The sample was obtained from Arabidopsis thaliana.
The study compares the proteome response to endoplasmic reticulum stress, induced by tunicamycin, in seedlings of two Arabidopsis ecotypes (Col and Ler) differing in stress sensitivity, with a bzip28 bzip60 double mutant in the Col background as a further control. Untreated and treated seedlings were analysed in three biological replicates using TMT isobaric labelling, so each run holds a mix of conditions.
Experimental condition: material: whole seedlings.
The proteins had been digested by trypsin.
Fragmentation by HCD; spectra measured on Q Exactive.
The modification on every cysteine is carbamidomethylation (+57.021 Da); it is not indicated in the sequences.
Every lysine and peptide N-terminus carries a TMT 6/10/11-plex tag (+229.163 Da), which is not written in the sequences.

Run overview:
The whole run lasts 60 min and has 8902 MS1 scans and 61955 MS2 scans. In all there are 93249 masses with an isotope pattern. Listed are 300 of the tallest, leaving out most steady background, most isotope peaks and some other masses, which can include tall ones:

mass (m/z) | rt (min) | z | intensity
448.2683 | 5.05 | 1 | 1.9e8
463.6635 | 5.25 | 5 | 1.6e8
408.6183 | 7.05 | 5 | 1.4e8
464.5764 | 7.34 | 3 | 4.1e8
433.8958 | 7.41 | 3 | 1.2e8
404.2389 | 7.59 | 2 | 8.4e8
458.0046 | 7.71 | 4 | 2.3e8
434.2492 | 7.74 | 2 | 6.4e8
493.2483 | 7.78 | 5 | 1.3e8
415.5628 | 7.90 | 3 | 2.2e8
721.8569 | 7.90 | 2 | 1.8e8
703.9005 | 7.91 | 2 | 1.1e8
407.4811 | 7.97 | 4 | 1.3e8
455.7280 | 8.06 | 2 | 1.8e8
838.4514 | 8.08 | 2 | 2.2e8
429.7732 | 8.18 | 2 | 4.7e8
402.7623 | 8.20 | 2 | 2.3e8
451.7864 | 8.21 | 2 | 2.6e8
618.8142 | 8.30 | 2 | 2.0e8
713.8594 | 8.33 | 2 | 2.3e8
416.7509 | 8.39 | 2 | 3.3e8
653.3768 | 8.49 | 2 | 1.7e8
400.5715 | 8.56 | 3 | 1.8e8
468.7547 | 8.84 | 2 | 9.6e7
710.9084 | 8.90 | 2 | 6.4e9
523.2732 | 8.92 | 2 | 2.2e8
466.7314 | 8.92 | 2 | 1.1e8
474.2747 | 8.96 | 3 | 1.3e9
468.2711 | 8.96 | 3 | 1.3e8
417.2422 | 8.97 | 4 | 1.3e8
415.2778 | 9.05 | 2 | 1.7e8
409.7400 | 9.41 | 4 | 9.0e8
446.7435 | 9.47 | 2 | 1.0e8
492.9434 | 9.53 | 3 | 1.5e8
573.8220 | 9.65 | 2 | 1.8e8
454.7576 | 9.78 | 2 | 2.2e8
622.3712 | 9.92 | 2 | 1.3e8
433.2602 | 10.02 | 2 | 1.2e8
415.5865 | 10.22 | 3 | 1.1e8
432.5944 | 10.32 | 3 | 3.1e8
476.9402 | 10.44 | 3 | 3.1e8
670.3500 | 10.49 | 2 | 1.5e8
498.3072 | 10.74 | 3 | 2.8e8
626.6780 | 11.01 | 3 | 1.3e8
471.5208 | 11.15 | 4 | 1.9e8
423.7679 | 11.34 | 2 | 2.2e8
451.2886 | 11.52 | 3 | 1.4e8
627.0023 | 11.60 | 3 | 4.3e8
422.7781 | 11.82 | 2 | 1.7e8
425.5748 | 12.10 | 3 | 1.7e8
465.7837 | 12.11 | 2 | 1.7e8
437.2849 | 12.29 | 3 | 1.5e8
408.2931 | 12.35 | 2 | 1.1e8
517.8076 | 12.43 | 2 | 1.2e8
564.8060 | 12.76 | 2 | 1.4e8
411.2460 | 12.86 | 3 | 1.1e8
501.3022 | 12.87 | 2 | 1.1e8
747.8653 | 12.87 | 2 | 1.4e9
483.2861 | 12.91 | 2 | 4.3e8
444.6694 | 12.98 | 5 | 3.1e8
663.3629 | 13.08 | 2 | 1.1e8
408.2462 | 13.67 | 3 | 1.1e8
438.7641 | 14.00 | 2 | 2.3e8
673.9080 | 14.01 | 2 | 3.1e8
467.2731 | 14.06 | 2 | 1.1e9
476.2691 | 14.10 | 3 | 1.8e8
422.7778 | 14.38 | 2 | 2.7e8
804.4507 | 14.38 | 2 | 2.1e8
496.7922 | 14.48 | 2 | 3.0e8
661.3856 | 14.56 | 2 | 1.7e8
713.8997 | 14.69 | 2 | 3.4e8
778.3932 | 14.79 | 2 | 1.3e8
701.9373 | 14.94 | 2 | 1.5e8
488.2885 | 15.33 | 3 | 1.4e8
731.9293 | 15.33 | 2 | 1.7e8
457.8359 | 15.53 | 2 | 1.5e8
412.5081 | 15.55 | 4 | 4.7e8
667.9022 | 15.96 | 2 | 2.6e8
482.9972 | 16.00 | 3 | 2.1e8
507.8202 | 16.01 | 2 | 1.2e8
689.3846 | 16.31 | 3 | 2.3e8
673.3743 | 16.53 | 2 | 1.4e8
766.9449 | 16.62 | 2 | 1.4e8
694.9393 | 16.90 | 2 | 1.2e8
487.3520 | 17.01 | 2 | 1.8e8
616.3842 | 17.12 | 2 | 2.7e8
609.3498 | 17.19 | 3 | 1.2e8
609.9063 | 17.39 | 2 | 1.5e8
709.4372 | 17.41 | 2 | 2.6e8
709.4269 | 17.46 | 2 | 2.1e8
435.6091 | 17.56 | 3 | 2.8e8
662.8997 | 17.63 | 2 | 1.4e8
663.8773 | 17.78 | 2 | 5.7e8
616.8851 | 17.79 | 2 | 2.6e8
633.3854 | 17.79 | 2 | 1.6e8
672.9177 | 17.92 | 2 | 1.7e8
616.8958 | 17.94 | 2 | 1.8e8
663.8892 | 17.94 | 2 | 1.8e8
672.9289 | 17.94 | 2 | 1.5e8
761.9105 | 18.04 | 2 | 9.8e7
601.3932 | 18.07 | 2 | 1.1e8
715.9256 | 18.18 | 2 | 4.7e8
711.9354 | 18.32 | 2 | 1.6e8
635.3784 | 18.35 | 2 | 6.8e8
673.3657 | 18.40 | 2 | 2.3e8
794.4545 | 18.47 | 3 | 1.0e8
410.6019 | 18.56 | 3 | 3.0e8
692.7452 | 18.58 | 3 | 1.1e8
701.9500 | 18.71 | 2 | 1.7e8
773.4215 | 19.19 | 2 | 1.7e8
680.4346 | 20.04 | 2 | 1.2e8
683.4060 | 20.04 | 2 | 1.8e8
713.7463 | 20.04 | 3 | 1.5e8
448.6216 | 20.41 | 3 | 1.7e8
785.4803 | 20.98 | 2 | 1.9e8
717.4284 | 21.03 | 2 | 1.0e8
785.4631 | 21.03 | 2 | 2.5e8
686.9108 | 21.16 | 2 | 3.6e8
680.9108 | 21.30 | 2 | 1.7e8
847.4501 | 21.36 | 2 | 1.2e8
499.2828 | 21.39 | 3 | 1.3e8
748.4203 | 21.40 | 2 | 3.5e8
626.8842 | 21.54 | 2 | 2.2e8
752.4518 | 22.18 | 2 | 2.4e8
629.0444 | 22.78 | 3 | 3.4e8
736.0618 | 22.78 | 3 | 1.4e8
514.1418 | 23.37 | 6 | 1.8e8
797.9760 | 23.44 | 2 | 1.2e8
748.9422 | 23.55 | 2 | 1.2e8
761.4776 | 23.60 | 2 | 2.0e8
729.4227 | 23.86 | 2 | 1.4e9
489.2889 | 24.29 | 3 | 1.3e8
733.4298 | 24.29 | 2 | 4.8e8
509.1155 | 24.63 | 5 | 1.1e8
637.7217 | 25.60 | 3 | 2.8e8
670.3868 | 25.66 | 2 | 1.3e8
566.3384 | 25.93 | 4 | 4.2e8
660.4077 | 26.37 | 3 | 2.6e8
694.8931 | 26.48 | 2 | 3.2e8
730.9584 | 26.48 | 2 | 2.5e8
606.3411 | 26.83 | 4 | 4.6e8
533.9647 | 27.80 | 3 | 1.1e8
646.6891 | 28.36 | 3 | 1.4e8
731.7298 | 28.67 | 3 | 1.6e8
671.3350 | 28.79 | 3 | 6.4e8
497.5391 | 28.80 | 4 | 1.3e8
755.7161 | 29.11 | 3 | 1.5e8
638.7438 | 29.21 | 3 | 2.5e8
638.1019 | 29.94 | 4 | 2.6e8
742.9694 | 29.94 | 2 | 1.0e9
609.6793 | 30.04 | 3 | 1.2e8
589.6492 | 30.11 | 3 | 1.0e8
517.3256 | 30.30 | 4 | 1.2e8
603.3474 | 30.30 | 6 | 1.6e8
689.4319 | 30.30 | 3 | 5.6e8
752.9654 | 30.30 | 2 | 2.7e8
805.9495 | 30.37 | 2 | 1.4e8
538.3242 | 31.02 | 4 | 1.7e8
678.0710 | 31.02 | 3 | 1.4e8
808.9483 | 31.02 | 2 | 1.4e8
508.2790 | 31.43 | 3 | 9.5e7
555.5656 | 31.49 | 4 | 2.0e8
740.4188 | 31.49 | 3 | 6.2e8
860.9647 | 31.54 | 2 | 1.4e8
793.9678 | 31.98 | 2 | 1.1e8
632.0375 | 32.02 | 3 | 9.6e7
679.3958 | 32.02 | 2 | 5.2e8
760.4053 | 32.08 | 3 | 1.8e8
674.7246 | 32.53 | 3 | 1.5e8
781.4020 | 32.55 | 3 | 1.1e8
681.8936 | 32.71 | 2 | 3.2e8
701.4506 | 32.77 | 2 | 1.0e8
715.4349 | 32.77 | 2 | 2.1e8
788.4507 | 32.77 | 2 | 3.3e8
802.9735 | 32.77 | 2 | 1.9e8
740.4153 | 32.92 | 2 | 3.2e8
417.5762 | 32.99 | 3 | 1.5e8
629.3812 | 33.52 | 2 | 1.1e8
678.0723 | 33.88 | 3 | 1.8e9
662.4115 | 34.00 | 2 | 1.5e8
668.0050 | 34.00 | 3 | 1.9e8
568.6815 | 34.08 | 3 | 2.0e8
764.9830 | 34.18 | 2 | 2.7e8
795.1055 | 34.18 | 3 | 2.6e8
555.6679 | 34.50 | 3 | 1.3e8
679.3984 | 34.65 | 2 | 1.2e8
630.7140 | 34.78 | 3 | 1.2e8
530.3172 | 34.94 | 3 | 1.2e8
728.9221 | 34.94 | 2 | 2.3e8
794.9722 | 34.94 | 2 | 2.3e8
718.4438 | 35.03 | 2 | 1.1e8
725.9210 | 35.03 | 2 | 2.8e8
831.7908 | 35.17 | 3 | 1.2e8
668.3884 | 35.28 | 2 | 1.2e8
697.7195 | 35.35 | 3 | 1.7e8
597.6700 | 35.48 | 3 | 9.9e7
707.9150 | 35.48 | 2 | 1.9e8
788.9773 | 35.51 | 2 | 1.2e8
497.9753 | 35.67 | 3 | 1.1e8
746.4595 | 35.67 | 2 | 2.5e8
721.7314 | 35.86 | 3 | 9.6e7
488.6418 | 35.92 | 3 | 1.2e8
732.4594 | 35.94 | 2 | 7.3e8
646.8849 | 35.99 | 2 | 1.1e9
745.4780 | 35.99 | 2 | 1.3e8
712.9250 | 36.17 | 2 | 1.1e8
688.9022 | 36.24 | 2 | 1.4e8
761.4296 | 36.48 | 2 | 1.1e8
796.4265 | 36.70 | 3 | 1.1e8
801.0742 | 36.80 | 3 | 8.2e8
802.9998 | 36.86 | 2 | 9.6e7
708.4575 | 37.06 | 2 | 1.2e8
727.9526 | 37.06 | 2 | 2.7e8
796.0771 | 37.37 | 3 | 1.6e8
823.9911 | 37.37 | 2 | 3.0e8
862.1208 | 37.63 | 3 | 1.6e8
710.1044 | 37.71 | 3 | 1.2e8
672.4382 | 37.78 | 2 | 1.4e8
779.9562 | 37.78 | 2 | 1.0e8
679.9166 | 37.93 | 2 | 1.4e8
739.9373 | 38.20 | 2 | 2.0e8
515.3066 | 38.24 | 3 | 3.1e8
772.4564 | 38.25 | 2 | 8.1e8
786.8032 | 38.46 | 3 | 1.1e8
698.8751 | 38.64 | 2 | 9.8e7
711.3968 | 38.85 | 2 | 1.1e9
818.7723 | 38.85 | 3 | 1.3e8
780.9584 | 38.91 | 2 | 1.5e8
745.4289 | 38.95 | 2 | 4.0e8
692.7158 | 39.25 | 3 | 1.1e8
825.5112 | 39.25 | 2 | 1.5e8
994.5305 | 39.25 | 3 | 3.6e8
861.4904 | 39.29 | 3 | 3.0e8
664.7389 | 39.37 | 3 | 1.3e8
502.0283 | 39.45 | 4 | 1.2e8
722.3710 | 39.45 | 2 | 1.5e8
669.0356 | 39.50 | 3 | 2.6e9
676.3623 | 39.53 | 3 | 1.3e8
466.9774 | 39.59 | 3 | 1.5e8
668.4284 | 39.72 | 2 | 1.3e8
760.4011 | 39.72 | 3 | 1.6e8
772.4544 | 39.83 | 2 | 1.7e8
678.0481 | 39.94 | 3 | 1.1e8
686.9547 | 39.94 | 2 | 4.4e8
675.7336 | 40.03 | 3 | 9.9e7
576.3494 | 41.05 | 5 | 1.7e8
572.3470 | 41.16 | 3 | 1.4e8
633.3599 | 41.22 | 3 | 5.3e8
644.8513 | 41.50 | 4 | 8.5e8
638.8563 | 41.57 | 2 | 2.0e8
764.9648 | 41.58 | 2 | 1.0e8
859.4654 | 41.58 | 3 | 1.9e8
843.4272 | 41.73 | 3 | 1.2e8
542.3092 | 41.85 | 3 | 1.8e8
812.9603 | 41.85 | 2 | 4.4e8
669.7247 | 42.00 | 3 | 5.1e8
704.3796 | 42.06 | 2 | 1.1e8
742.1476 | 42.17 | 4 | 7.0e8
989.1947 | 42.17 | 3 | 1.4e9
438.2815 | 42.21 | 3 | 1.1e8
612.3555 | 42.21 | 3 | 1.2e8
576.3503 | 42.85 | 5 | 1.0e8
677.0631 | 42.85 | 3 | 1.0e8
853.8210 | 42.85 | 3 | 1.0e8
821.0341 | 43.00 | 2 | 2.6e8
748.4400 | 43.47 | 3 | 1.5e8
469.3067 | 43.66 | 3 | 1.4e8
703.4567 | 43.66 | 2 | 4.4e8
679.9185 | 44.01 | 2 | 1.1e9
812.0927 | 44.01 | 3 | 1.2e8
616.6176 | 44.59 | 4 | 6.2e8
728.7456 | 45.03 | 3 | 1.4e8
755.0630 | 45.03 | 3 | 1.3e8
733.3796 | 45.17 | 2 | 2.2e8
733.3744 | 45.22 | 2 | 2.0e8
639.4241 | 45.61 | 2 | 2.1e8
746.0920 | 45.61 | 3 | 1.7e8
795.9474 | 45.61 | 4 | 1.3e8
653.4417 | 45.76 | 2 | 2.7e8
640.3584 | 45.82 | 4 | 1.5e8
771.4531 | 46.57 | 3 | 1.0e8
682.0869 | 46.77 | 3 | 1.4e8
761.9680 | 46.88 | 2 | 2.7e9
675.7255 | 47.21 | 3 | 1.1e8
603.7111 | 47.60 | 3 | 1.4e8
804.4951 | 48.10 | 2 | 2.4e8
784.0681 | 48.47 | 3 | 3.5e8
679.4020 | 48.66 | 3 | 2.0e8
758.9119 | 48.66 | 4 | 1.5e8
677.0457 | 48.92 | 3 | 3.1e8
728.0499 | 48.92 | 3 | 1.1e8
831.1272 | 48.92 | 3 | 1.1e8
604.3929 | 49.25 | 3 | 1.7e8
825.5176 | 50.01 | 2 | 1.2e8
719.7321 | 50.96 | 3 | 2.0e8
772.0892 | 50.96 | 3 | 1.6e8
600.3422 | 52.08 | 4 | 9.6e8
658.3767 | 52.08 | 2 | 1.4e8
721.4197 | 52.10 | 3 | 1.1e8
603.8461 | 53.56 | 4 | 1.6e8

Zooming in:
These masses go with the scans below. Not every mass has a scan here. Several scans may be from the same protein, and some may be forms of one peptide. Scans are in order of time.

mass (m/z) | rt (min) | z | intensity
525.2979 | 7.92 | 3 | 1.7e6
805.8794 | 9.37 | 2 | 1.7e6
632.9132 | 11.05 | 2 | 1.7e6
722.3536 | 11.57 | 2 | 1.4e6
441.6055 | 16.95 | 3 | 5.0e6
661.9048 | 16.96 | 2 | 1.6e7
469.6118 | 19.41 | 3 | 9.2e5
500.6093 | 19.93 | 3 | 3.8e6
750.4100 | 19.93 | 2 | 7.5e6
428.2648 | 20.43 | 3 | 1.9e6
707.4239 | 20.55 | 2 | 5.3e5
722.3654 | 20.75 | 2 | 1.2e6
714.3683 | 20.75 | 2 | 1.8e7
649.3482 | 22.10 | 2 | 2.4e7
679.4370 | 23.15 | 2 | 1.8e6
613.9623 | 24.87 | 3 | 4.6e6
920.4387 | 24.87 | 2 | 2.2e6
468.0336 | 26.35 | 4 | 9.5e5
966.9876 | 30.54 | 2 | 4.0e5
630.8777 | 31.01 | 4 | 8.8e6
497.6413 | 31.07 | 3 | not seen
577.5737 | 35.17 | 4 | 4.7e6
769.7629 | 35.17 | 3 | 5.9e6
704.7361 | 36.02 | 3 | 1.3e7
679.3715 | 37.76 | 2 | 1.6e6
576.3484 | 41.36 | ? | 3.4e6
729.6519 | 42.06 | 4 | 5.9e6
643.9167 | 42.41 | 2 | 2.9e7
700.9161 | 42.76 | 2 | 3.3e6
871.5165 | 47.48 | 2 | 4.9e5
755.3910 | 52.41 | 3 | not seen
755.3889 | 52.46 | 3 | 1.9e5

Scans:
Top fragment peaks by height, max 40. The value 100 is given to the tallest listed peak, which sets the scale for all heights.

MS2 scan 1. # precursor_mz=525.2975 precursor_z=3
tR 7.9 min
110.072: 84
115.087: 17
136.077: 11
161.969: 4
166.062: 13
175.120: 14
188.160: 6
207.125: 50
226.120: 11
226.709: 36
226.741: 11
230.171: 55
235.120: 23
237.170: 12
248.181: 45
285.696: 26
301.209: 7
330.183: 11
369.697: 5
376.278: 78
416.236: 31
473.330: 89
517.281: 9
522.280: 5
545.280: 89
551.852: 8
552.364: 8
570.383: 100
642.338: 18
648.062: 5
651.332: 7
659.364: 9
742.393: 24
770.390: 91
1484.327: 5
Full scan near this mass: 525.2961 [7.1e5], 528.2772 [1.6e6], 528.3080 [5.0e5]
Fragment ions: y1 +K (376.28); y2 +P (473.33); y2^2 (237.17); y3 +P (570.38); y3^2 (285.70); b1 +A (301.21); b2 +D (416.24); b3 +E (545.28); b4 +P (642.34); b5 +Q (770.39); a3 (517.28); a5 (742.39); internal PH-28 (207.13); internal PQ (226.12); internal PH (235.12); imm. H (110.07); cleaved tag (230.17)
Matches:
  ADEPQPHPPK: 0.90

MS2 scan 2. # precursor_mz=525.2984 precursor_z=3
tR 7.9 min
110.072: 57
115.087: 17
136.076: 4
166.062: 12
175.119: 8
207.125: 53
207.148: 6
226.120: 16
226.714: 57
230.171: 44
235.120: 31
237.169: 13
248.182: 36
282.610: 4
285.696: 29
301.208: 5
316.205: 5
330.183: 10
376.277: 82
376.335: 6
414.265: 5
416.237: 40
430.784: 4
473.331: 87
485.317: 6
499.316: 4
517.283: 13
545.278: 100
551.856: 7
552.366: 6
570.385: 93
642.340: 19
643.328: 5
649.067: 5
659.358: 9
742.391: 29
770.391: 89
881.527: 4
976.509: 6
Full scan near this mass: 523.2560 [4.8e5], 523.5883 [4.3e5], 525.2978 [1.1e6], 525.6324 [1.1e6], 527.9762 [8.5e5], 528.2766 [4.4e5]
The same precursor as scan 1 and at about the same time. The peaks in common include scan 1's b2, b3, b5, y1, y2, y2^2, y3 and y3^2.
Fragment ions: y1 +K (376.28); y2 +P (473.33); y2^2 (237.17); y3 +P (570.39); y3^2 (285.70); b1 +A (301.21); b2 +D (416.24); b3 +E (545.28); b5 +PQ (770.39); y3-18 (552.37); a3 (517.28); a5 (742.39); internal PH-28 (207.13); internal PQ (226.12); internal PH (235.12); imm. H (110.07); cleaved tag (230.17)
Matches:
  ADEPQPHPPK: 0.90

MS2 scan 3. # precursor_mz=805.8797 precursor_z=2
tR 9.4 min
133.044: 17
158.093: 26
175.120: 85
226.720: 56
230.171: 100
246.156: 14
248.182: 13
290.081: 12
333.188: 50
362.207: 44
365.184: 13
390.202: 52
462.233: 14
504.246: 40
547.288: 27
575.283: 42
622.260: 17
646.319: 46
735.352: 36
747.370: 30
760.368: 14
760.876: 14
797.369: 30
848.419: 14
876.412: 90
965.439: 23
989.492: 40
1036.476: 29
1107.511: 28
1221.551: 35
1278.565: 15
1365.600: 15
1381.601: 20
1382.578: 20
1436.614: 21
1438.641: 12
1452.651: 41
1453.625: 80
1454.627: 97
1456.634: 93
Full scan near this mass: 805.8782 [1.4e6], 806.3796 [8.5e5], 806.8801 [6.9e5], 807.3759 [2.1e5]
Fragment ions: y1 +R (175.12); y2 +A (246.16); y3 +S (333.19); y4 +E (462.23); y5 +C (622.26); y6 +I (735.35); y8 +TE (965.44); y9 +A (1036.48); y10 +A (1107.51); y11 +N (1221.55); b1 +C (390.20); b2 +N (504.25); b3 +A (575.28); b4 +A (646.32); b5 +T (747.37); b6 +E (876.41); b7 +I (989.49); b9 +CE (1278.57); b10 +S (1365.60); y1-17 (158.09); a1 (362.21); a3 (547.29); a6 (848.42); prec-17^2 (797.37); internal CE (290.08); imm. C(cam) (133.04); cleaved tag (230.17)
Matches:
  CNAATEICESAR: 0.90

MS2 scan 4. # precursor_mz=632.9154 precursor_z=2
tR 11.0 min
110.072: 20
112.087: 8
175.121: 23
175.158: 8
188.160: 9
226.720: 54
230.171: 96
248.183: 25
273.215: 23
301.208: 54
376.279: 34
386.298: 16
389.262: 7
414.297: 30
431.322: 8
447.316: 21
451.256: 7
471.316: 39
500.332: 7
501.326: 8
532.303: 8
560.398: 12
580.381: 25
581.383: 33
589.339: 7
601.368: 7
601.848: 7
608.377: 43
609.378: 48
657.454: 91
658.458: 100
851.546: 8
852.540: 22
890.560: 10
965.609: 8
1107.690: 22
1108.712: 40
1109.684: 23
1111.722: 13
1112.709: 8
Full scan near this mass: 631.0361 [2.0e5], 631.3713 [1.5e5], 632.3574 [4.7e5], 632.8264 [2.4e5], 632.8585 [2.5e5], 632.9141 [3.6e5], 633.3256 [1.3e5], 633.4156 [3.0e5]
Fragment ions: y1 +K (376.28); y2 +A (447.32); y3 +L (560.40); y4 +P (657.45); b1 +A (301.21); b2 +I (414.30); b3 +G (471.32); b4 +H (608.38); a1 (273.22); a2 (386.30); a4 (580.38); imm. H (110.07); cleaved tag (230.17)
Matches:
  AIGHPLAK: 0.99

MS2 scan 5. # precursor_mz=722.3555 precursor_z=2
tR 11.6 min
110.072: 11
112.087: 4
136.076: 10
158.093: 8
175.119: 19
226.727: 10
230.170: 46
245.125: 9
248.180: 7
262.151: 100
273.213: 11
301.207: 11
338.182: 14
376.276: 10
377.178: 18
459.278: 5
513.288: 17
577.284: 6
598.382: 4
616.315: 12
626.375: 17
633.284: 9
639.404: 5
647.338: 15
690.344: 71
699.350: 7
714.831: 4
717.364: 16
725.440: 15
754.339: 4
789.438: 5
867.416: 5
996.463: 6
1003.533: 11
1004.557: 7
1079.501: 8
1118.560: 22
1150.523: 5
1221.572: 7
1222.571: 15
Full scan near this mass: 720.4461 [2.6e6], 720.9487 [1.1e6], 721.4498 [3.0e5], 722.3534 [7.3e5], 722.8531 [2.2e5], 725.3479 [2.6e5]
Fragment ions: y1 +R (175.12); y2 +S (262.15); y3 +D (377.18); y6 +VYD (754.34); y7 +I (867.42); y8 +E (996.46); b1 +A (301.21); b3 +M(+15.99)E (577.28); b5 +IV (789.44); y1-17 (158.09); y2-17 (245.13); y9-64 (1079.50); b3-64 (513.29); b4-64 (626.38); b5-64 (725.44); b7-64 (1003.53); b8-64 (1118.56); a1 (273.21); prec-64^2 (690.34); imm. R-17 (112.09); imm. Y (136.08); cleaved tag (230.17)
Matches:
  AM(+15.99)EIVYDDSR: 0.90

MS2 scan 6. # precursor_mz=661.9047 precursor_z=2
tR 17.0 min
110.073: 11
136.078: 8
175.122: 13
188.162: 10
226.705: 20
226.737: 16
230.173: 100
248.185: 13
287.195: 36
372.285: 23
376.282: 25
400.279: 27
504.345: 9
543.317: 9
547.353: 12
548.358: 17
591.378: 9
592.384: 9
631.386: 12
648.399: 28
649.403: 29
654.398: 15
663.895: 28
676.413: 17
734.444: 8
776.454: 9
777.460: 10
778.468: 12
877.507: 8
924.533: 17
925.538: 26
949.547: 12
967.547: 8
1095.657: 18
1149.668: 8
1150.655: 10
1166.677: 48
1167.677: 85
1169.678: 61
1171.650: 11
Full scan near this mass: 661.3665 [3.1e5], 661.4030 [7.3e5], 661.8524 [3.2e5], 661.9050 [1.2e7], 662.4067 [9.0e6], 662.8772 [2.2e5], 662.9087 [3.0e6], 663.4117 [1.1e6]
Fragment ions: y1 +K (376.28); y3 +GA (504.35); y4 +S (591.38); y5 +G (648.40); y6 +Q (776.45); b1 +G (287.20); b2 +I (400.28); b3 +F (547.35); y5-17 (631.39); a2 (372.29); cleaved tag (230.17)
Matches:
  GIFQGSGAK: 0.99

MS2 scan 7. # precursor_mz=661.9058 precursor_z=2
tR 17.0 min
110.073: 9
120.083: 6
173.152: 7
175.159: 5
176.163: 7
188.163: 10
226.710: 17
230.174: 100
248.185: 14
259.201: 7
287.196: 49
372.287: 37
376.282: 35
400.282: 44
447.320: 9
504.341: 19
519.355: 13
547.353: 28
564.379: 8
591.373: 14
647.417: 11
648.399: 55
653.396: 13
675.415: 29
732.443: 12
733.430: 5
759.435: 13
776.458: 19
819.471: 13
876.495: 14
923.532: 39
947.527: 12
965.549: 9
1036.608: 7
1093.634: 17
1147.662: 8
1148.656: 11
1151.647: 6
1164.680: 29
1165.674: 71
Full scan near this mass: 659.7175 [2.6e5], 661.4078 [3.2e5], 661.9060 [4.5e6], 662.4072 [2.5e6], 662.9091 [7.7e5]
Same precursor as scan 6 and at about the same time. The peaks in common include that scan's b1, b2, b3, y1, y3, y4, y5 and y6.
Fragment ions: y1 +K (376.28); y2 +A (447.32); y3 +G (504.34); y4 +S (591.37); y5 +G (648.40); y6 +Q (776.46); y7 +F (923.53); y8 +I (1036.61); b1 +G (287.20); b2 +I (400.28); b3 +F (547.35); b4 +Q (675.42); b5 +G (732.44); b6 +S (819.47); b7 +G (876.50); b8 +A (947.53); y6-17 (759.44); a1 (259.20); a2 (372.29); a3 (519.36); a4 (647.42); prec-17^2 (653.40); imm. F (120.08); cleaved tag (230.17)
Matches:
  GIFQGSGAK: 0.99

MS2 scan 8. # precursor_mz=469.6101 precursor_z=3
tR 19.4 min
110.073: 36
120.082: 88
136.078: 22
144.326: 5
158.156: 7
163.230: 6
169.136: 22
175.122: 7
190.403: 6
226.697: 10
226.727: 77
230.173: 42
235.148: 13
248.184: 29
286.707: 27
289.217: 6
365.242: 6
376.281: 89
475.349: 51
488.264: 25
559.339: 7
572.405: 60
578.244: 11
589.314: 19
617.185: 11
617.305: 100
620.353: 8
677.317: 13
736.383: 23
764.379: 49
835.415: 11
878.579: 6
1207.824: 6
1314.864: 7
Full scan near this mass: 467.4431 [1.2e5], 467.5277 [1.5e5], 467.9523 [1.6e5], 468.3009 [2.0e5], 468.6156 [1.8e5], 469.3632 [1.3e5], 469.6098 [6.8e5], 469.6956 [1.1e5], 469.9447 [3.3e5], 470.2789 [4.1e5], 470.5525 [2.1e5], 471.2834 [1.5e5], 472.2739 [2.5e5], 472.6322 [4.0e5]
Fragment ions: y1 +K (376.28); y2 +V (475.35); y3 +P (572.41); y3^2 (286.71); b2 +EE (488.26); b3 +E (617.31); b4 +F (764.38); b5 +A (835.42); a3 (589.31); a4 (736.38); imm. F (120.08); cleaved tag (230.17)
Matches:
  EEEFAPVK: 0.99

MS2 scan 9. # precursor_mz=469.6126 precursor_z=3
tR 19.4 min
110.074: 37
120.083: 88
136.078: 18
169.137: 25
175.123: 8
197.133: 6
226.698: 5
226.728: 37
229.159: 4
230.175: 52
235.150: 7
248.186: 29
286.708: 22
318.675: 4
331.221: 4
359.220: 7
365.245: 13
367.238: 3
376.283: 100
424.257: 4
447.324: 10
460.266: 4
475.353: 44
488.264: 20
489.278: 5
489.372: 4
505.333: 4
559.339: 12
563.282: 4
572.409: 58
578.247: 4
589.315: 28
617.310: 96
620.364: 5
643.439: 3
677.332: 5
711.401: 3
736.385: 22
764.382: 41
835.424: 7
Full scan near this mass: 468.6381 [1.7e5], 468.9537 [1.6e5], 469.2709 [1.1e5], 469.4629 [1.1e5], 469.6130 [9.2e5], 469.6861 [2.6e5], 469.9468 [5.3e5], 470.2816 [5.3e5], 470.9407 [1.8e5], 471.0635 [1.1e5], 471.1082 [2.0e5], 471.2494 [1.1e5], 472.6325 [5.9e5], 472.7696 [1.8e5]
Same precursor as scan 8 and at about the same time. Shared peaks include scan 8's b2, b3, b4, b5, y1, y2, y3 and y3^2.
Fragment ions: y1 +K (376.28); y2 +V (475.35); y3 +P (572.41); y3^2 (286.71); y4 +A (643.44); b1 +E (359.22); b2 +E (488.26); b3 +E (617.31); b4 +F (764.38); b5 +A (835.42); a1 (331.22); a2 (460.27); a3 (589.32); a4 (736.39); internal PV-28 (169.14); internal PV (197.13); imm. F (120.08); cleaved tag (230.18)
Matches:
  EEEFAPVK: 0.99

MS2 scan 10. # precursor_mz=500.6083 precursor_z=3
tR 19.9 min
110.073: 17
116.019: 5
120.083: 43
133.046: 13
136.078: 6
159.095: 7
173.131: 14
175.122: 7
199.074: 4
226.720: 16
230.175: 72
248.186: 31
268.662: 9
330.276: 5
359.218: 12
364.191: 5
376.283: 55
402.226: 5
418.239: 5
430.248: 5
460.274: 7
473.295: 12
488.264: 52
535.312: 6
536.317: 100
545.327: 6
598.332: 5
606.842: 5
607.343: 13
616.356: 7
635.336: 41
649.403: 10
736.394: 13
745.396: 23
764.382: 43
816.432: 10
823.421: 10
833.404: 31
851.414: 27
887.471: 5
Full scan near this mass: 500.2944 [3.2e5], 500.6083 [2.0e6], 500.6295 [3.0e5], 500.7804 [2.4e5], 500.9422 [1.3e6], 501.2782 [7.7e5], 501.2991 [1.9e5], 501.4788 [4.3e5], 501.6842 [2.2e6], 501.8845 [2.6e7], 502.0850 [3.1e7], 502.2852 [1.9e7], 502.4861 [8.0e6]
Fragment ions: y1 +K (376.28); y2 +C (536.32); y2^2 (268.66); y3 +I (649.40); b1 +E (359.22); b2 +E (488.26); b3 +F (635.34); b4 +E (764.38); b5 +S (851.41); b5-18 (833.40); a2 (460.27); a3 (607.34); a4 (736.39); a5 (823.42); imm. F (120.08); imm. C(cam) (133.05); cleaved tag (230.18)
Matches:
  EEFESICK: 0.99

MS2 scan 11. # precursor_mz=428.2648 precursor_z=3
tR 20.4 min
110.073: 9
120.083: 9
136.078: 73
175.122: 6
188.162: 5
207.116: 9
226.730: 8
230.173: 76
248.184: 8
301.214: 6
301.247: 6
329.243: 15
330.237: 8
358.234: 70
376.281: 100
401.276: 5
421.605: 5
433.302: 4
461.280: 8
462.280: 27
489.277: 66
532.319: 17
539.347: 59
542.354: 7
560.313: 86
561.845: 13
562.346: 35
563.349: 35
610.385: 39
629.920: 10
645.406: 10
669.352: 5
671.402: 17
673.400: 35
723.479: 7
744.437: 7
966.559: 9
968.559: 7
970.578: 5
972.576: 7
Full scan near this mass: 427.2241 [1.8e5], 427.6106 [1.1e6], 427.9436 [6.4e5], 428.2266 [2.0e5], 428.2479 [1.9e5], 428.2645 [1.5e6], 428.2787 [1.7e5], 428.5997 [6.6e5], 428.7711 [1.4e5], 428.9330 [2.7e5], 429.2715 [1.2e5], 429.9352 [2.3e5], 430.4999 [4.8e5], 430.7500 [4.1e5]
Fragment ions: y1 +K (376.28); y2 +Y (539.35); y3 +A (610.39); b1 +Q (358.23); b2 +M (489.28); b3 +A (560.31); b4 +L (673.40); b5 +A (744.44); a1 (330.24); a2 (461.28); a3 (532.32); a4 (645.41); imm. Y (136.08); cleaved tag (230.17)
Matches:
  QMALAYK: 0.95

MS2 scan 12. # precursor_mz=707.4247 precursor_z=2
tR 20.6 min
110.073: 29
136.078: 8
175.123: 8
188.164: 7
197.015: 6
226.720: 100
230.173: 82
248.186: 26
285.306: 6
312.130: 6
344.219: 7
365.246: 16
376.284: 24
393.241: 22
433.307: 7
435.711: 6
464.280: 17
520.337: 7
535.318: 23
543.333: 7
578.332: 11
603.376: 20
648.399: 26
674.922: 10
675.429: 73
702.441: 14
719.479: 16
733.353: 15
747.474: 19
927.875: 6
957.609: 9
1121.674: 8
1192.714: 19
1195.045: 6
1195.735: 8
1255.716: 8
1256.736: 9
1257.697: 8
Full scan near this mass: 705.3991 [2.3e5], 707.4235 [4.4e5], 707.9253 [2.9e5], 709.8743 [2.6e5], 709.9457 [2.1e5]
Fragment ions: y1 +K (376.28); y2 +G (433.31); y3 +S (520.34); b1 +Y (393.24); b2 +A (464.28); b3 +A (535.32); b4 +L (648.40); b5 +V (747.47); y4-64 (603.38); y5-64 (702.44); y8-64 (957.61); a1 (365.25); a5 (719.48); prec-64^2 (675.43); imm. Y (136.08); cleaved tag (230.17)
Matches:
  YAALVM(+15.99)SGK: 0.99

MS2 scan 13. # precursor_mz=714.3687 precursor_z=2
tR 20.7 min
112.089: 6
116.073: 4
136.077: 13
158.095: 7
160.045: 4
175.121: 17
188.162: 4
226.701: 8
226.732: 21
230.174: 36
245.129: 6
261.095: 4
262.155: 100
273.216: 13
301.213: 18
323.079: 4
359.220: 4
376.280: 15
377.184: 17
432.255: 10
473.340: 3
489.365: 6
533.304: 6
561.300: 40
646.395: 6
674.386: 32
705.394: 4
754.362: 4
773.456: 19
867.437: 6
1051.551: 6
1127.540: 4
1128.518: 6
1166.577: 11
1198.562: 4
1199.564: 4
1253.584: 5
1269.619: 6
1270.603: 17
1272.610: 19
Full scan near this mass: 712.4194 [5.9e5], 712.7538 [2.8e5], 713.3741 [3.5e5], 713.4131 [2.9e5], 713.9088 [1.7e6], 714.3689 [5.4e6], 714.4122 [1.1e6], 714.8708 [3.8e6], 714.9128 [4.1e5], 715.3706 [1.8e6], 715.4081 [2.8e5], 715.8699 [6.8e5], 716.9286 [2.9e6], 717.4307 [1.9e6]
Against scan 5, this peptide measures about 15.97 Da lighter. The peaks in common include that scan's b1, y1, y2 and y3. Shifted by that mass: that scan's b3 to 561.30, b5 to 773.46.
Fragment ions: y1 +R (175.12); y2 +S (262.16); y3 +D (377.18); y7 (867.44); b1 +A (301.21); b2 +M (432.26); b3 +E (561.30); b4 +I (674.39); b5 +V (773.46); b7 +YD (1051.55); b8 +D (1166.58); y1-17 (158.10); y2-17 (245.13); a1 (273.22); a3 (533.30); a4 (646.40); internal ME (261.10); imm. R-17 (112.09); imm. Y (136.08); cleaved tag (230.17)
Matches:
  AMEIVYDDSR: 0.99

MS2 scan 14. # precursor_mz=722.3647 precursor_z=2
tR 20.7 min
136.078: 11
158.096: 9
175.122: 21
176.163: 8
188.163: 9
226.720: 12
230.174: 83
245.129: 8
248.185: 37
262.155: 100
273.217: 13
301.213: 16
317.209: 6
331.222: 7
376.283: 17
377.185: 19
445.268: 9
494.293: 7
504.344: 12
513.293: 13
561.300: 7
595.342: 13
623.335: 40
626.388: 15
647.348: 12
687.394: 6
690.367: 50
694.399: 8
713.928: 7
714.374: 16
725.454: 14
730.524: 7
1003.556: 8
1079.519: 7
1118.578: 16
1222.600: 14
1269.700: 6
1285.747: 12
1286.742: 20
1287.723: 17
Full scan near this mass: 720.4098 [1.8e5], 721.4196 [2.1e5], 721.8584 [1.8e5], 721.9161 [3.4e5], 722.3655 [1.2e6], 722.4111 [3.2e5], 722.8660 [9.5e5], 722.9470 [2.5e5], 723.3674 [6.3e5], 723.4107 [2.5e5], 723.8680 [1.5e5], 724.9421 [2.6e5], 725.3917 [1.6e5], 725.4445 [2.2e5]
The same precursor as scan 5, but 9 min later. The peaks in common include that scan's b1, y1, y2 and y3.
Fragment ions: y1 +R (175.12); y2 +S (262.16); y3 +D (377.19); b1 +A (301.21); y1-17 (158.10); y2-17 (245.13); y9-64 (1079.52); b3-64 (513.29); b4-64 (626.39); b5-64 (725.45); b7-64 (1003.56); b8-64 (1118.58); a1 (273.22); prec-64^2 (690.37); imm. Y (136.08); cleaved tag (230.17)
Matches:
  AM(+15.99)EIVYDDSR: 0.99

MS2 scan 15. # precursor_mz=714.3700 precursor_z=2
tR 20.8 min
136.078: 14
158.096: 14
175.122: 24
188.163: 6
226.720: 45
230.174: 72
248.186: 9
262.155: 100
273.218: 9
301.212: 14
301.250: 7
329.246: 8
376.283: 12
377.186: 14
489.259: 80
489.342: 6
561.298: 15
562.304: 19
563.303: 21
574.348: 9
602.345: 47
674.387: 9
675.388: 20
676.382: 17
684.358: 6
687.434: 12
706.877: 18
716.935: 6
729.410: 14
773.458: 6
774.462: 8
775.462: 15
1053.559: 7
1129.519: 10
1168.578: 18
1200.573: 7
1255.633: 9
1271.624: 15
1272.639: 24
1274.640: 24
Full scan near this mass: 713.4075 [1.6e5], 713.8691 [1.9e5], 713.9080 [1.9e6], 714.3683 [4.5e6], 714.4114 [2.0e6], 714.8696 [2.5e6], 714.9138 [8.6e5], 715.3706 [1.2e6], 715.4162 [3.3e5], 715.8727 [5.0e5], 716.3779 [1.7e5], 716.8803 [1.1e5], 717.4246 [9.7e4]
Same precursor as scan 13 and at about the same time. Shared peaks include that scan's b1, b3, b4, b5, y1, y2 and y3.
Fragment ions: y1 +R (175.12); y2 +S (262.16); y3 +D (377.19); b1 +A (301.21); b3 +ME (561.30); b4 +I (674.39); b5 +V (773.46); y1-17 (158.10); a1 (273.22); imm. Y (136.08); cleaved tag (230.17)
Matches:
  AMEIVYDDSR: 0.99

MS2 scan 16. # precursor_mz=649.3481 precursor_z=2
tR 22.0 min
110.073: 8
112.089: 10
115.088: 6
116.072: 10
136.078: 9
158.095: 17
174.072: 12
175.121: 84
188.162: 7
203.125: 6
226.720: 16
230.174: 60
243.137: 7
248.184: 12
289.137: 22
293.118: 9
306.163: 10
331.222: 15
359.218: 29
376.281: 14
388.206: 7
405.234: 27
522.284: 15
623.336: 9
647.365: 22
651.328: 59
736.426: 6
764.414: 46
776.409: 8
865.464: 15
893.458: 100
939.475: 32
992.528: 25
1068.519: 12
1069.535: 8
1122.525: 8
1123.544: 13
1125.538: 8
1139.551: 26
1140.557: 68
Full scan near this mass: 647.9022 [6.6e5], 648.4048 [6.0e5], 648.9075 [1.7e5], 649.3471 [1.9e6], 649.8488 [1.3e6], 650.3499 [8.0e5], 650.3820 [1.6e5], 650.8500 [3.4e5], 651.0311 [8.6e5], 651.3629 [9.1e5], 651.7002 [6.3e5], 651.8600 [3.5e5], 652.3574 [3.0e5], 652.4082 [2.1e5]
Fragment ions: y1 +R (175.12); y2 +M (306.16); y3 +V (405.23); y5 +LE (647.37); y6 +E (776.41); y7 +Y (939.48); b1 +E (359.22); b2 +Y (522.28); b3 +E (651.33); b4 +L (764.41); b5 +E (893.46); b6 +V (992.53); y1-17 (158.10); y2-17 (289.14); y3-17 (388.21); a1 (331.22); a3 (623.34); a4 (736.43); a5 (865.46); internal EL (243.14); internal YE (293.12); imm. R-17 (112.09); imm. Y (136.08); cleaved tag (230.17)
Matches:
  EYELEVMR: 0.99

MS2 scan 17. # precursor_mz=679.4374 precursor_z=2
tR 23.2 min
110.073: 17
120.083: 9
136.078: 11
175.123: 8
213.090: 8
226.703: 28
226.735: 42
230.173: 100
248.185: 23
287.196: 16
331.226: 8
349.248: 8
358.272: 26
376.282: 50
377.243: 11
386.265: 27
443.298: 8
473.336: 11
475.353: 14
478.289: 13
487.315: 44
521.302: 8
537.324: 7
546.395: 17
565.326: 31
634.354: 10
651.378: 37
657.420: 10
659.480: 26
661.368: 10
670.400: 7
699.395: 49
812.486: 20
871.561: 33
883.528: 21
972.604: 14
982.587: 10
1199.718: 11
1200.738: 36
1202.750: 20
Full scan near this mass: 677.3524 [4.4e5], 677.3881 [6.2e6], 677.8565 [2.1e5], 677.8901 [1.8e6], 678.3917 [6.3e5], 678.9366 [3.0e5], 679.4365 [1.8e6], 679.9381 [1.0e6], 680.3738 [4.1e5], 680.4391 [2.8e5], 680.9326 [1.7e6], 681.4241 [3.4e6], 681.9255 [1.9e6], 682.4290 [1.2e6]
Fragment ions: y1 +K (376.28); y2 +V (475.35); y3 +A (546.40); y4 +I (659.48); y6 +PD (871.56); y7 +T (972.60); b1 +G (287.20); b2 +V (386.27); b3 +T (487.32); b5 +PD (699.40); b6 +I (812.49); b7 +A (883.53); b8 +V (982.59); y7-17^2 (478.29); a2 (358.27); internal PD (213.09); cleaved tag (230.17)
Matches:
  GVTPDIAVK: 0.99

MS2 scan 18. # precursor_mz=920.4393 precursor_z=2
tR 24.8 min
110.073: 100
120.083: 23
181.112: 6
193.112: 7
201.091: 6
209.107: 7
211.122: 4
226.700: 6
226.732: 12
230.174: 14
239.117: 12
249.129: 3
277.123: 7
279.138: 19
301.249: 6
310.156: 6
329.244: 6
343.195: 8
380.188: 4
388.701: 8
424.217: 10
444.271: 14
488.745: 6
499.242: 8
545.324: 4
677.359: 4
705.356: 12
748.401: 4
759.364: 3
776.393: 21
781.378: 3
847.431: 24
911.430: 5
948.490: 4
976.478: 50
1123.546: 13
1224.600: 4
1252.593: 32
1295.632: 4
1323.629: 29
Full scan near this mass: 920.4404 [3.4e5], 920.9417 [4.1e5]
Fragment ions: y2 +PY (279.14); y3 +T (380.19); b1 +V (329.24); b2 +D (444.27); b3 +T (545.32); b4 +C (705.36); b5 +A (776.39); b6 +A (847.43); b7 +E (976.48); b8 +F (1123.55); b9 +E (1252.59); b10 +A (1323.63); b12^2 +HT (781.38); y4-18 (499.24); a1 (301.25); a4 (677.36); a5 (748.40); a7 (948.49); a9 (1224.60); a10 (1295.63); prec-18^2 (911.43); internal AH-28 (181.11); internal AE (201.09); internal AH (209.11); internal HT-28 (211.12); internal HT (239.12); internal EF-28 (249.13); internal EF (277.12); internal AHT (310.16); imm. H (110.07); imm. F (120.08); cleaved tag (230.17)
Matches:
  VDTCAAEFEAHTPY: 0.99

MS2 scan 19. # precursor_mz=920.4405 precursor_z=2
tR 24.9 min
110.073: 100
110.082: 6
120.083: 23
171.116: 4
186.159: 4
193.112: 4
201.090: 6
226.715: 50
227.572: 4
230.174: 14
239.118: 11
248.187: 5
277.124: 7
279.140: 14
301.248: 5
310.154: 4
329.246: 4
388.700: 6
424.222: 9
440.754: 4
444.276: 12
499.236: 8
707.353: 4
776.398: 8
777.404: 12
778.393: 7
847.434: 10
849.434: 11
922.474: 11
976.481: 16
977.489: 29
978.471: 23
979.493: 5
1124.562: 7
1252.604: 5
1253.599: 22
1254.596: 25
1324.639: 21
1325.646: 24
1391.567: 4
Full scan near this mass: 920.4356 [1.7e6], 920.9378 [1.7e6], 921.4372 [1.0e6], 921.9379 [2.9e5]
The same precursor as scan 18 and at about the same time. The peaks in common include that scan's b1, b2, b5, b6, b7, b9 and y2.
Fragment ions: y2 +PY (279.14); b1 +V (329.25); b2 +D (444.28); b5 +TCA (776.40); b6 +A (847.43); b7 +E (976.48); b9 +FE (1252.60); y4-18 (499.24); a1 (301.25); internal AHT (310.15); imm. H (110.07); imm. F (120.08); cleaved tag (230.17)
Matches:
  VDTCAAEFEAHTPY: 0.99

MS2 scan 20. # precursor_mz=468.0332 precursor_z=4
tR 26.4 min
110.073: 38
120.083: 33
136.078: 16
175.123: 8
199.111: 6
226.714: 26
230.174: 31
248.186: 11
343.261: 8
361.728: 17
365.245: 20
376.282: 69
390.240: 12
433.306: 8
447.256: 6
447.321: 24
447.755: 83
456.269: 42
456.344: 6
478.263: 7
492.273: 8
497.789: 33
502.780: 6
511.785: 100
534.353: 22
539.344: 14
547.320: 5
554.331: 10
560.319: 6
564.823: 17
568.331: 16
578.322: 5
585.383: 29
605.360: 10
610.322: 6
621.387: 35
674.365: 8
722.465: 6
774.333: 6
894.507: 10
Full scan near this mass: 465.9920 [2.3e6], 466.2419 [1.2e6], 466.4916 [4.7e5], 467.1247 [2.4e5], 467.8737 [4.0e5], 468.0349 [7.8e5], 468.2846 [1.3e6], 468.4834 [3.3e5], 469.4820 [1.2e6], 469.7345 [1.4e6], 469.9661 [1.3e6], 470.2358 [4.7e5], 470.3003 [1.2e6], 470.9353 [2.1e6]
Fragment ions: y1 +K (376.28); y2 +A (447.32); y3 +S (534.35); y4 +S (621.39); b1 +L (343.26); b2 +L (456.34); b3 +E (585.38); b4^2 +H (361.73); b5^2 +G (390.24); b6 +D (894.51); b6^2 (447.76); b7^2 +Q (511.79); b8^2 +L (568.33); b7-18^2 (502.78); imm. H (110.07); cleaved tag (230.17)
Matches:
  LLEHGDQLLSSAK: 0.99

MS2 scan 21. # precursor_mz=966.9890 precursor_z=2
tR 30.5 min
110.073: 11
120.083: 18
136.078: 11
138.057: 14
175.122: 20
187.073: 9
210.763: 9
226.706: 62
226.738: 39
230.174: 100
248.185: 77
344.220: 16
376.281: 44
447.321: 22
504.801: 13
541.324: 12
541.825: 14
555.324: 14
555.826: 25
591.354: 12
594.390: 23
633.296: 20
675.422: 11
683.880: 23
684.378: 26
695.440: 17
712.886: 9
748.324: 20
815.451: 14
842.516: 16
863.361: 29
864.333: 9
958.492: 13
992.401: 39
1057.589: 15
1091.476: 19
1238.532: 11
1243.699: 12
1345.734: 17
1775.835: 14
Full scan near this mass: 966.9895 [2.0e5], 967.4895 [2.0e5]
Fragment ions: y1 +K (376.28); y2 +A (447.32); y3 +F (594.39); y4 +T (695.44); b1 +N (344.22); b9 (1238.53); imm. F (120.08); cleaved tag (230.17)
Matches:
  NQESSSNN(+0.98)M(+15.99)TFAK: 0.55
  NQESSSN(+0.98)NM(+15.99)TFAK: 0.30
  NQ(+0.98)ESSSNNM(+15.99)TFAK: 0.10
Too few site-determining ions to place the modification firmly.

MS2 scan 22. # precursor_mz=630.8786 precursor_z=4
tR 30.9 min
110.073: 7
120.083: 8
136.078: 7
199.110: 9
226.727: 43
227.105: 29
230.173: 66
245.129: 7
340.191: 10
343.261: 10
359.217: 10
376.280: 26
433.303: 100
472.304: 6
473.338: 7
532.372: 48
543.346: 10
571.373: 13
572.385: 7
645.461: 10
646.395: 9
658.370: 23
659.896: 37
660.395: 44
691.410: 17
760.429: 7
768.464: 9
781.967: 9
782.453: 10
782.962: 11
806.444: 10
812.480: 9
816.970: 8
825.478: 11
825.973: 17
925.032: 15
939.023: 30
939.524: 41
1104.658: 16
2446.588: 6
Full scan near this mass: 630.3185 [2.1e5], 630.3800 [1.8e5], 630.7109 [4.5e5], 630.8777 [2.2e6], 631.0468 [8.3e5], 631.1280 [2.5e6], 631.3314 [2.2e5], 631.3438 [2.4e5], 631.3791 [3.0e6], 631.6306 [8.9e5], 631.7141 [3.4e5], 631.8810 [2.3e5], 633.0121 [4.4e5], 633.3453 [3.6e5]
Fragment ions: y1 +K (376.28); y2 +G (433.30); y3 +V (532.37); y4 +I (645.46); b1 +E (359.22); b2 +L (472.30); b3 +A (543.35); b4 +D (658.37); b8^2 (659.90); b10^2 +PF (781.97); b11^2 +S (825.48); b11-17^2 (816.97); internal PEI (340.19); imm. F (120.08); cleaved tag (230.17); b8^2+i (660.40); b11^2+i (825.97)
Matches:
  ELADTTTKPFSPEIVGK: 0.99

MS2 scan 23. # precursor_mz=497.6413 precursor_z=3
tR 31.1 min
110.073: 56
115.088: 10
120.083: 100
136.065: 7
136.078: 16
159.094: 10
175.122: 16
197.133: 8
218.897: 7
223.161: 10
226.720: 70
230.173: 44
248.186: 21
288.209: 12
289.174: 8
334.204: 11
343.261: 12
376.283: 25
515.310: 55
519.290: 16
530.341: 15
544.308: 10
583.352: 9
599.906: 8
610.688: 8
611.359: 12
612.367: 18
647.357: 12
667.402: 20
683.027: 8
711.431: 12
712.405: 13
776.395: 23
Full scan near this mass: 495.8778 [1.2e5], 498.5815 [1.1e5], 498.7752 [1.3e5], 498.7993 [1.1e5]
Fragment ions: y1 +R (175.12); y2 +L (288.21); y4 +IE (530.34); y5 +H (667.40); y5^2 (334.20); b1 +I (343.26); b3 +GD (515.31); b4 +P (612.37); b5 +V (711.43); imm. H (110.07); cleaved tag (230.17)
Matches:
  IGDPVLHIELR: 0.99

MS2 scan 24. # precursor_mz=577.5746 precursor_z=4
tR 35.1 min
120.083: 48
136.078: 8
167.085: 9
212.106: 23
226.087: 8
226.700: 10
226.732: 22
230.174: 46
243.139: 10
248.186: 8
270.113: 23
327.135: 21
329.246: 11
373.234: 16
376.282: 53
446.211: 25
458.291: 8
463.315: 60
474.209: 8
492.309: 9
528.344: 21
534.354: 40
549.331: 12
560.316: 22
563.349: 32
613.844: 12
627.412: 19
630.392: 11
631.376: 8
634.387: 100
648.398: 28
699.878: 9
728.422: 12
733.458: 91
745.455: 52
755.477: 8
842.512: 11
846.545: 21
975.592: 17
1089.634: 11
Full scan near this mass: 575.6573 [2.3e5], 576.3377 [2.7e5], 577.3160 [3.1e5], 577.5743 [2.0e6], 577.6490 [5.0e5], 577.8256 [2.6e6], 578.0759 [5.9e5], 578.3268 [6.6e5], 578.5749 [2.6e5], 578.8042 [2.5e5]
Fragment ions: y1 +K (376.28); y2 +S (463.32); y3 +A (534.35); y4 +N (648.40); y5 +P (745.46); y5^2 (373.23); b1 +V (329.25); b2 +Y (492.31); b3 +A (563.35); b4 +A (634.39); b5 +V (733.46); b6 +L (846.55); b7 +E (975.59); b8 +N (1089.63); y4-18 (630.39); y4-17 (631.38); y5-17 (728.42); internal NP (212.11); internal LE (243.14); internal PGD (270.11); internal PGDG (327.14); internal PGDGF (474.21); imm. F (120.08); imm. Y (136.08); cleaved tag (230.17)
Matches:
  VYAAVLENPGDGFPNASK: 0.99

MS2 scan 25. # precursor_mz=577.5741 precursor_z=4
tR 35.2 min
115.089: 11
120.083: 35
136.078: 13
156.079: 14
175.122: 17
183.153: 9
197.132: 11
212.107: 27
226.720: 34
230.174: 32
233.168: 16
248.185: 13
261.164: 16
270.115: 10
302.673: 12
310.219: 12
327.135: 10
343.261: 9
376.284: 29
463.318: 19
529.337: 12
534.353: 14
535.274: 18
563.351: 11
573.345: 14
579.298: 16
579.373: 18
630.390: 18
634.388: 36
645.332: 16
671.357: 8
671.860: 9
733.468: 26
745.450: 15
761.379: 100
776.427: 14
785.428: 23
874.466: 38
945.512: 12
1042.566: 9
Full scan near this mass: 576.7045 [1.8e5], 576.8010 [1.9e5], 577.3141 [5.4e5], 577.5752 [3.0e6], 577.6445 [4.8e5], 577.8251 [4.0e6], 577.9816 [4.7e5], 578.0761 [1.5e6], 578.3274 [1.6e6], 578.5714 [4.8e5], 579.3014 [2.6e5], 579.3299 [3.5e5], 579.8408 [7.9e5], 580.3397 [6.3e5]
Same precursor as scan 24 and at about the same time. The peaks in common include scan 24's b3, b4, b5, y1, y2, y3 and y5.
Fragment ions: y1 +K (376.28); y2 +S (463.32); y3 +A (534.35); y5 +PN (745.45); b3 +VYA (563.35); b4 +A (634.39); b5 +V (733.47); y4-18 (630.39); internal PGD (270.12); internal PGDG (327.14); imm. F (120.08); imm. Y (136.08); cleaved tag (230.17)
Matches:
  VYAAVLENPGDGFPNASK: 0.90

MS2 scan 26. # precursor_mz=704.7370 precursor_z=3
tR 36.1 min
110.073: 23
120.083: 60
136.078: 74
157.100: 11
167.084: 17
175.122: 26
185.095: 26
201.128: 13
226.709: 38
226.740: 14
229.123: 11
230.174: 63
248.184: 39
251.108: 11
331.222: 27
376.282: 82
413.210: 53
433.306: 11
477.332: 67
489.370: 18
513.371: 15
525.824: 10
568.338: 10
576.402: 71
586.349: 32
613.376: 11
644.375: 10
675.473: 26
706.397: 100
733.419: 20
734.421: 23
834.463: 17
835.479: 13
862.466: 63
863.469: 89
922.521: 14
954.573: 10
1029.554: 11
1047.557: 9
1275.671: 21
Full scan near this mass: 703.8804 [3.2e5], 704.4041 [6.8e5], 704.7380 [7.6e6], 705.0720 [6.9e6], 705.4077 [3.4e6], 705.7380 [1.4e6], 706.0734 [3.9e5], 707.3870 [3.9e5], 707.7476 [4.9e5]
Fragment ions: y1 +K (376.28); y2 +T (477.33); y3 +V (576.40); y4 +V (675.47); b1 +T (331.22); b4 +PAS (586.35); b5 +F (733.42); b6 +E (862.47); b4-18 (568.34); a6 (834.46); internal PS-28 (157.10); internal PS-18 (167.08); internal PS (185.10); internal SI (201.13); internal ID (229.12); internal PSID (413.21); imm. F (120.08); imm. Y (136.08); cleaved tag (230.17); a6+i (835.48)
Matches:
  TPASFEPSIDYVVTK: 0.99

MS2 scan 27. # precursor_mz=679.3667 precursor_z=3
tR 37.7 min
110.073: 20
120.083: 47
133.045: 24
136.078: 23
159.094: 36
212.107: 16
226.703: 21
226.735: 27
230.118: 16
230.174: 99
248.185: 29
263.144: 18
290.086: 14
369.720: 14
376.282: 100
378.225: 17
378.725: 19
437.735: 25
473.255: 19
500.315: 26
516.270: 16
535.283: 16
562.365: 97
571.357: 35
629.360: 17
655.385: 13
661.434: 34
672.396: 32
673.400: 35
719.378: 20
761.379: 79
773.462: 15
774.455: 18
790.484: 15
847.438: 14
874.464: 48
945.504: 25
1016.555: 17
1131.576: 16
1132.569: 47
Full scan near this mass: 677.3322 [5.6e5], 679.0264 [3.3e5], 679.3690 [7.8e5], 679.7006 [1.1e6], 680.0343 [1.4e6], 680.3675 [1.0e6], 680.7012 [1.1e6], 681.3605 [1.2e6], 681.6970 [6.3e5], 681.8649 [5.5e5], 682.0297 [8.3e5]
Fragment ions: y1 +K (376.28); y6 (945.50); y6^2 (473.26); y7 +A (1016.56); y14^2 (847.44); b3 +IDL (571.36); imm. F (120.08); imm. Y (136.08); cleaved tag (230.17)
Matches:
  IDLSSSSTAFSGYDK: 0.75

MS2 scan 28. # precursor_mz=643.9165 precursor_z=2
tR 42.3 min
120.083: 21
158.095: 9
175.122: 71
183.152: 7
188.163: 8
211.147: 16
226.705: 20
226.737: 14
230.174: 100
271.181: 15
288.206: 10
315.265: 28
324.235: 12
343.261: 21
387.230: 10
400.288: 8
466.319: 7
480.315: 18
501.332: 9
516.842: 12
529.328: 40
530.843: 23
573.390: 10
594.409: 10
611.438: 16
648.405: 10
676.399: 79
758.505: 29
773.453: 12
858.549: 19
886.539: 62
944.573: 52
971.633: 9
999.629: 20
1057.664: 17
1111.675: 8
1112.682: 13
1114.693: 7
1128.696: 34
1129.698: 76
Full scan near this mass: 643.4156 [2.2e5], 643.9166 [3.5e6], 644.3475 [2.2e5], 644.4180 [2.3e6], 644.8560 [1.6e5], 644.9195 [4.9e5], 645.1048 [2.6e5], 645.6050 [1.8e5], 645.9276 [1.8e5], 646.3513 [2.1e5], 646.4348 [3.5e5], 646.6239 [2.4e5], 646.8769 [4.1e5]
Fragment ions: y1 +R (175.12); y2 +I (288.21); y5 +PLI (611.44); y6 +F (758.51); y8 +GE (944.57); b1 +I (343.26); b3 +GE (529.33); b4 +F (676.40); b5 +P (773.45); b6 +L (886.54); b7 +I (999.63); y1-17 (158.10); y2-17 (271.18); y5-17 (594.41); a1 (315.27); a3 (501.33); a4 (648.41); a6 (858.55); a7 (971.63); internal PL-28 (183.15); internal PL (211.15); internal PLI (324.24); imm. F (120.08); cleaved tag (230.17)
Matches:
  IGEFPLIIR: 0.99

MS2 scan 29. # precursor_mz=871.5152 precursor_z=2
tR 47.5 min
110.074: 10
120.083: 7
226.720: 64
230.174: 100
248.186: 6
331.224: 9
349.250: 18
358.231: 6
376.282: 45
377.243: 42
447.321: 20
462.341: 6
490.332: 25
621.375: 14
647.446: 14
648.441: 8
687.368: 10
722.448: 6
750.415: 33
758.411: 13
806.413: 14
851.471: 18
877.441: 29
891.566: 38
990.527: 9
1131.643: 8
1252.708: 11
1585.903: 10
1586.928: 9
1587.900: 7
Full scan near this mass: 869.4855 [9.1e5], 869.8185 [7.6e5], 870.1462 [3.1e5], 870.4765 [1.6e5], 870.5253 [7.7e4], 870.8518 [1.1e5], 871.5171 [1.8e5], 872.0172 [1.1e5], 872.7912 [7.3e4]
Fragment ions: y1 +K (376.28); y2 +A (447.32); y4 +SL (647.45); y6 +PF (891.57); y9 +MET (1252.71); b1 +F (377.24); b2 +I (490.33); b3 +M (621.38); b4 +E (750.42); b5 +T (851.47); a1 (349.25); a2 (462.34); imm. F (120.08); cleaved tag (230.17); y4+i (648.44)
Matches:
  FIMETPFSLAK: 0.99

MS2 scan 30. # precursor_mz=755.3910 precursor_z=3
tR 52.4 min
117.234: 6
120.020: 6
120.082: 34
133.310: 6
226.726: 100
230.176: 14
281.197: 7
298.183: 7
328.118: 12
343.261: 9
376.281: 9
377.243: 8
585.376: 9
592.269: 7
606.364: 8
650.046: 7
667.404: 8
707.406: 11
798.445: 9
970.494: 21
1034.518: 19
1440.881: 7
Fragment ions: y5 (667.40); y6 +M (798.45); y8 +GD (970.49); b1 +F (377.24); b3 +TQ (606.36); b4 +T (707.41); b7 +PDD (1034.52); internal PDD (328.12); imm. F (120.08); cleaved tag (230.18)
Matches:
  FTQTPDDFIGDMLEHLR: 0.90

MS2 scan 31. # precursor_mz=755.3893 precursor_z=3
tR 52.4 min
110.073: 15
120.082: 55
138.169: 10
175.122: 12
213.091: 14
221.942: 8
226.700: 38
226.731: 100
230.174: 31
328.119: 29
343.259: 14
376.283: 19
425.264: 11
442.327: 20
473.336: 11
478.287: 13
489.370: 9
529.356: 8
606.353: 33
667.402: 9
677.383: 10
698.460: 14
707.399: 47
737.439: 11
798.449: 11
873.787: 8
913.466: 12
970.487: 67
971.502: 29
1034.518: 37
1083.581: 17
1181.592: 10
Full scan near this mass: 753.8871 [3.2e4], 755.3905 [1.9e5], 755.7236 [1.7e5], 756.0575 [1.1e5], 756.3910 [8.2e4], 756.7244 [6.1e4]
Same precursor as scan 30 and at about the same time. Recurring here: scan 30's b3, b4, b7, y5, y6 and y8.
Fragment ions: y1 +R (175.12); y3 +HL (425.26); y5 +LE (667.40); y6 +M (798.45); y7 +D (913.47); y8 +G (970.49); y9 +I (1083.58); b2 +FT (478.29); b3 +Q (606.35); b4 +T (707.40); b7 +PDD (1034.52); b8 +F (1181.59); internal PD (213.09); internal PDD (328.12); imm. H (110.07); imm. F (120.08); cleaved tag (230.17); y8+i (971.50)
Matches:
  FTQTPDDFIGDMLEHLR: 0.99

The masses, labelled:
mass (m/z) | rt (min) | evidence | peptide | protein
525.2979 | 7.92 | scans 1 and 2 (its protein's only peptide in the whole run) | ADEPQPHPPK | NAT6 (rests on one peptide)
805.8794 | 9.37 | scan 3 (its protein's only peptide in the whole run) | CNAATEICESAR | F6I18.100 (rests on one peptide)
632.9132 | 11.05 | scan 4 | AIGHPLAK | CARB
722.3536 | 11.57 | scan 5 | AM(+15.99)EIVYDDSR | CARB
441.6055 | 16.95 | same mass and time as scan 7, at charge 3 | GIFQGSGAK | BAM3
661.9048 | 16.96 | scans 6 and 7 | GIFQGSGAK | BAM3
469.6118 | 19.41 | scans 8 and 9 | EEEFAPVK | GLCNAC1PUT1 (or a close relative)
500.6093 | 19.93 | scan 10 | EEFESICK | CARB
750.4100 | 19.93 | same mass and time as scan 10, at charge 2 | EEFESICK | CARB
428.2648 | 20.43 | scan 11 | QMALAYK | CARB
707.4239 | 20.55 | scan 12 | YAALVM(+15.99)SGK | CARB
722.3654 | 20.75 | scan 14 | AM(+15.99)EIVYDDSR | CARB
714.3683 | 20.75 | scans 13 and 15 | AMEIVYDDSR | CARB
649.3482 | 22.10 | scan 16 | EYELEVMR | CARB
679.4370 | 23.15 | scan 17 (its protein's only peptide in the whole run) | GVTPDIAVK | rps7-A (rests on one peptide)
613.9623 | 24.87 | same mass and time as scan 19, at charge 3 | VDTCAAEFEAHTPY | CARB
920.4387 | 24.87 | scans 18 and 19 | VDTCAAEFEAHTPY | CARB
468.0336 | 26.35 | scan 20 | LLEHGDQLLSSAK | BAM3
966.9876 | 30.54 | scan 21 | NQESSSNN(+0.98)M(+15.99)TFAK (site uncertain) | BAM3
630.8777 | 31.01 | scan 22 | ELADTTTKPFSPEIVGK | CARB
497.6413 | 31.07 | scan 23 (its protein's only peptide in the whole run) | IGDPVLHIELR | HAL3A (or a close relative) (rests on one peptide)
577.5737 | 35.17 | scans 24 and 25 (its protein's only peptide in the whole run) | VYAAVLENPGDGFPNASK | At5g12110 (rests on one peptide)
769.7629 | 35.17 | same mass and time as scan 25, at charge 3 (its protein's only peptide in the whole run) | VYAAVLENPGDGFPNASK | At5g12110 (rests on one peptide)
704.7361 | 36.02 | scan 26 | TPASFEPSIDYVVTK | CARB
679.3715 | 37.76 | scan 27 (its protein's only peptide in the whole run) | IDLSSSSTAFSGYDK (uncertain) | Protein PHYTOCHROME KINASE SUBSTRATE 4 (A0A654FY91), if the peptide is right (rests on one peptide)
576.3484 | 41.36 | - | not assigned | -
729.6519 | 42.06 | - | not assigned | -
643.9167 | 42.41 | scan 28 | IGEFPLIIR | CARB
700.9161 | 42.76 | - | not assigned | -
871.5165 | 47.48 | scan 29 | FIMETPFSLAK | GLCNAC1PUT1
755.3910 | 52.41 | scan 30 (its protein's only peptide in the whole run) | FTQTPDDFIGDMLEHLR | At2g23540 (rests on one peptide)
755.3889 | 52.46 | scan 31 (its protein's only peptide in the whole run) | FTQTPDDFIGDMLEHLR | At2g23540 (rests on one peptide)

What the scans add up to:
- Scans 4, 5, 10, 11, 12, 13, 14, 15, 16, 18, 19, 22, 26 and 28: 10 peptides of Carbamoyl phosphate synthase arginine-specific large chain, chloroplastic (CARB, Q42601). These scans cover residues 78-94, 253-261, 278-285, 307-314, 435-449, 620-633, 827-836, 961-977 and 1137-1143 of its 1187 residues.
- Scans 6, 7, 20 and 21: 3 peptides of Beta-amylase 3, chloroplastic (BAM3, O23553). These scans cover residues 22-34 and 346-367 of its 548 residues.
- Scans 8, 9 and 29: 2 peptides of UDP-N-acetylglucosamine diphosphorylase 1 (GLCNAC1PUT1, Q940S3). These scans cover residues 238-248 and 425-432 of its 505 residues. 1 of the peptides could also come from a close relative.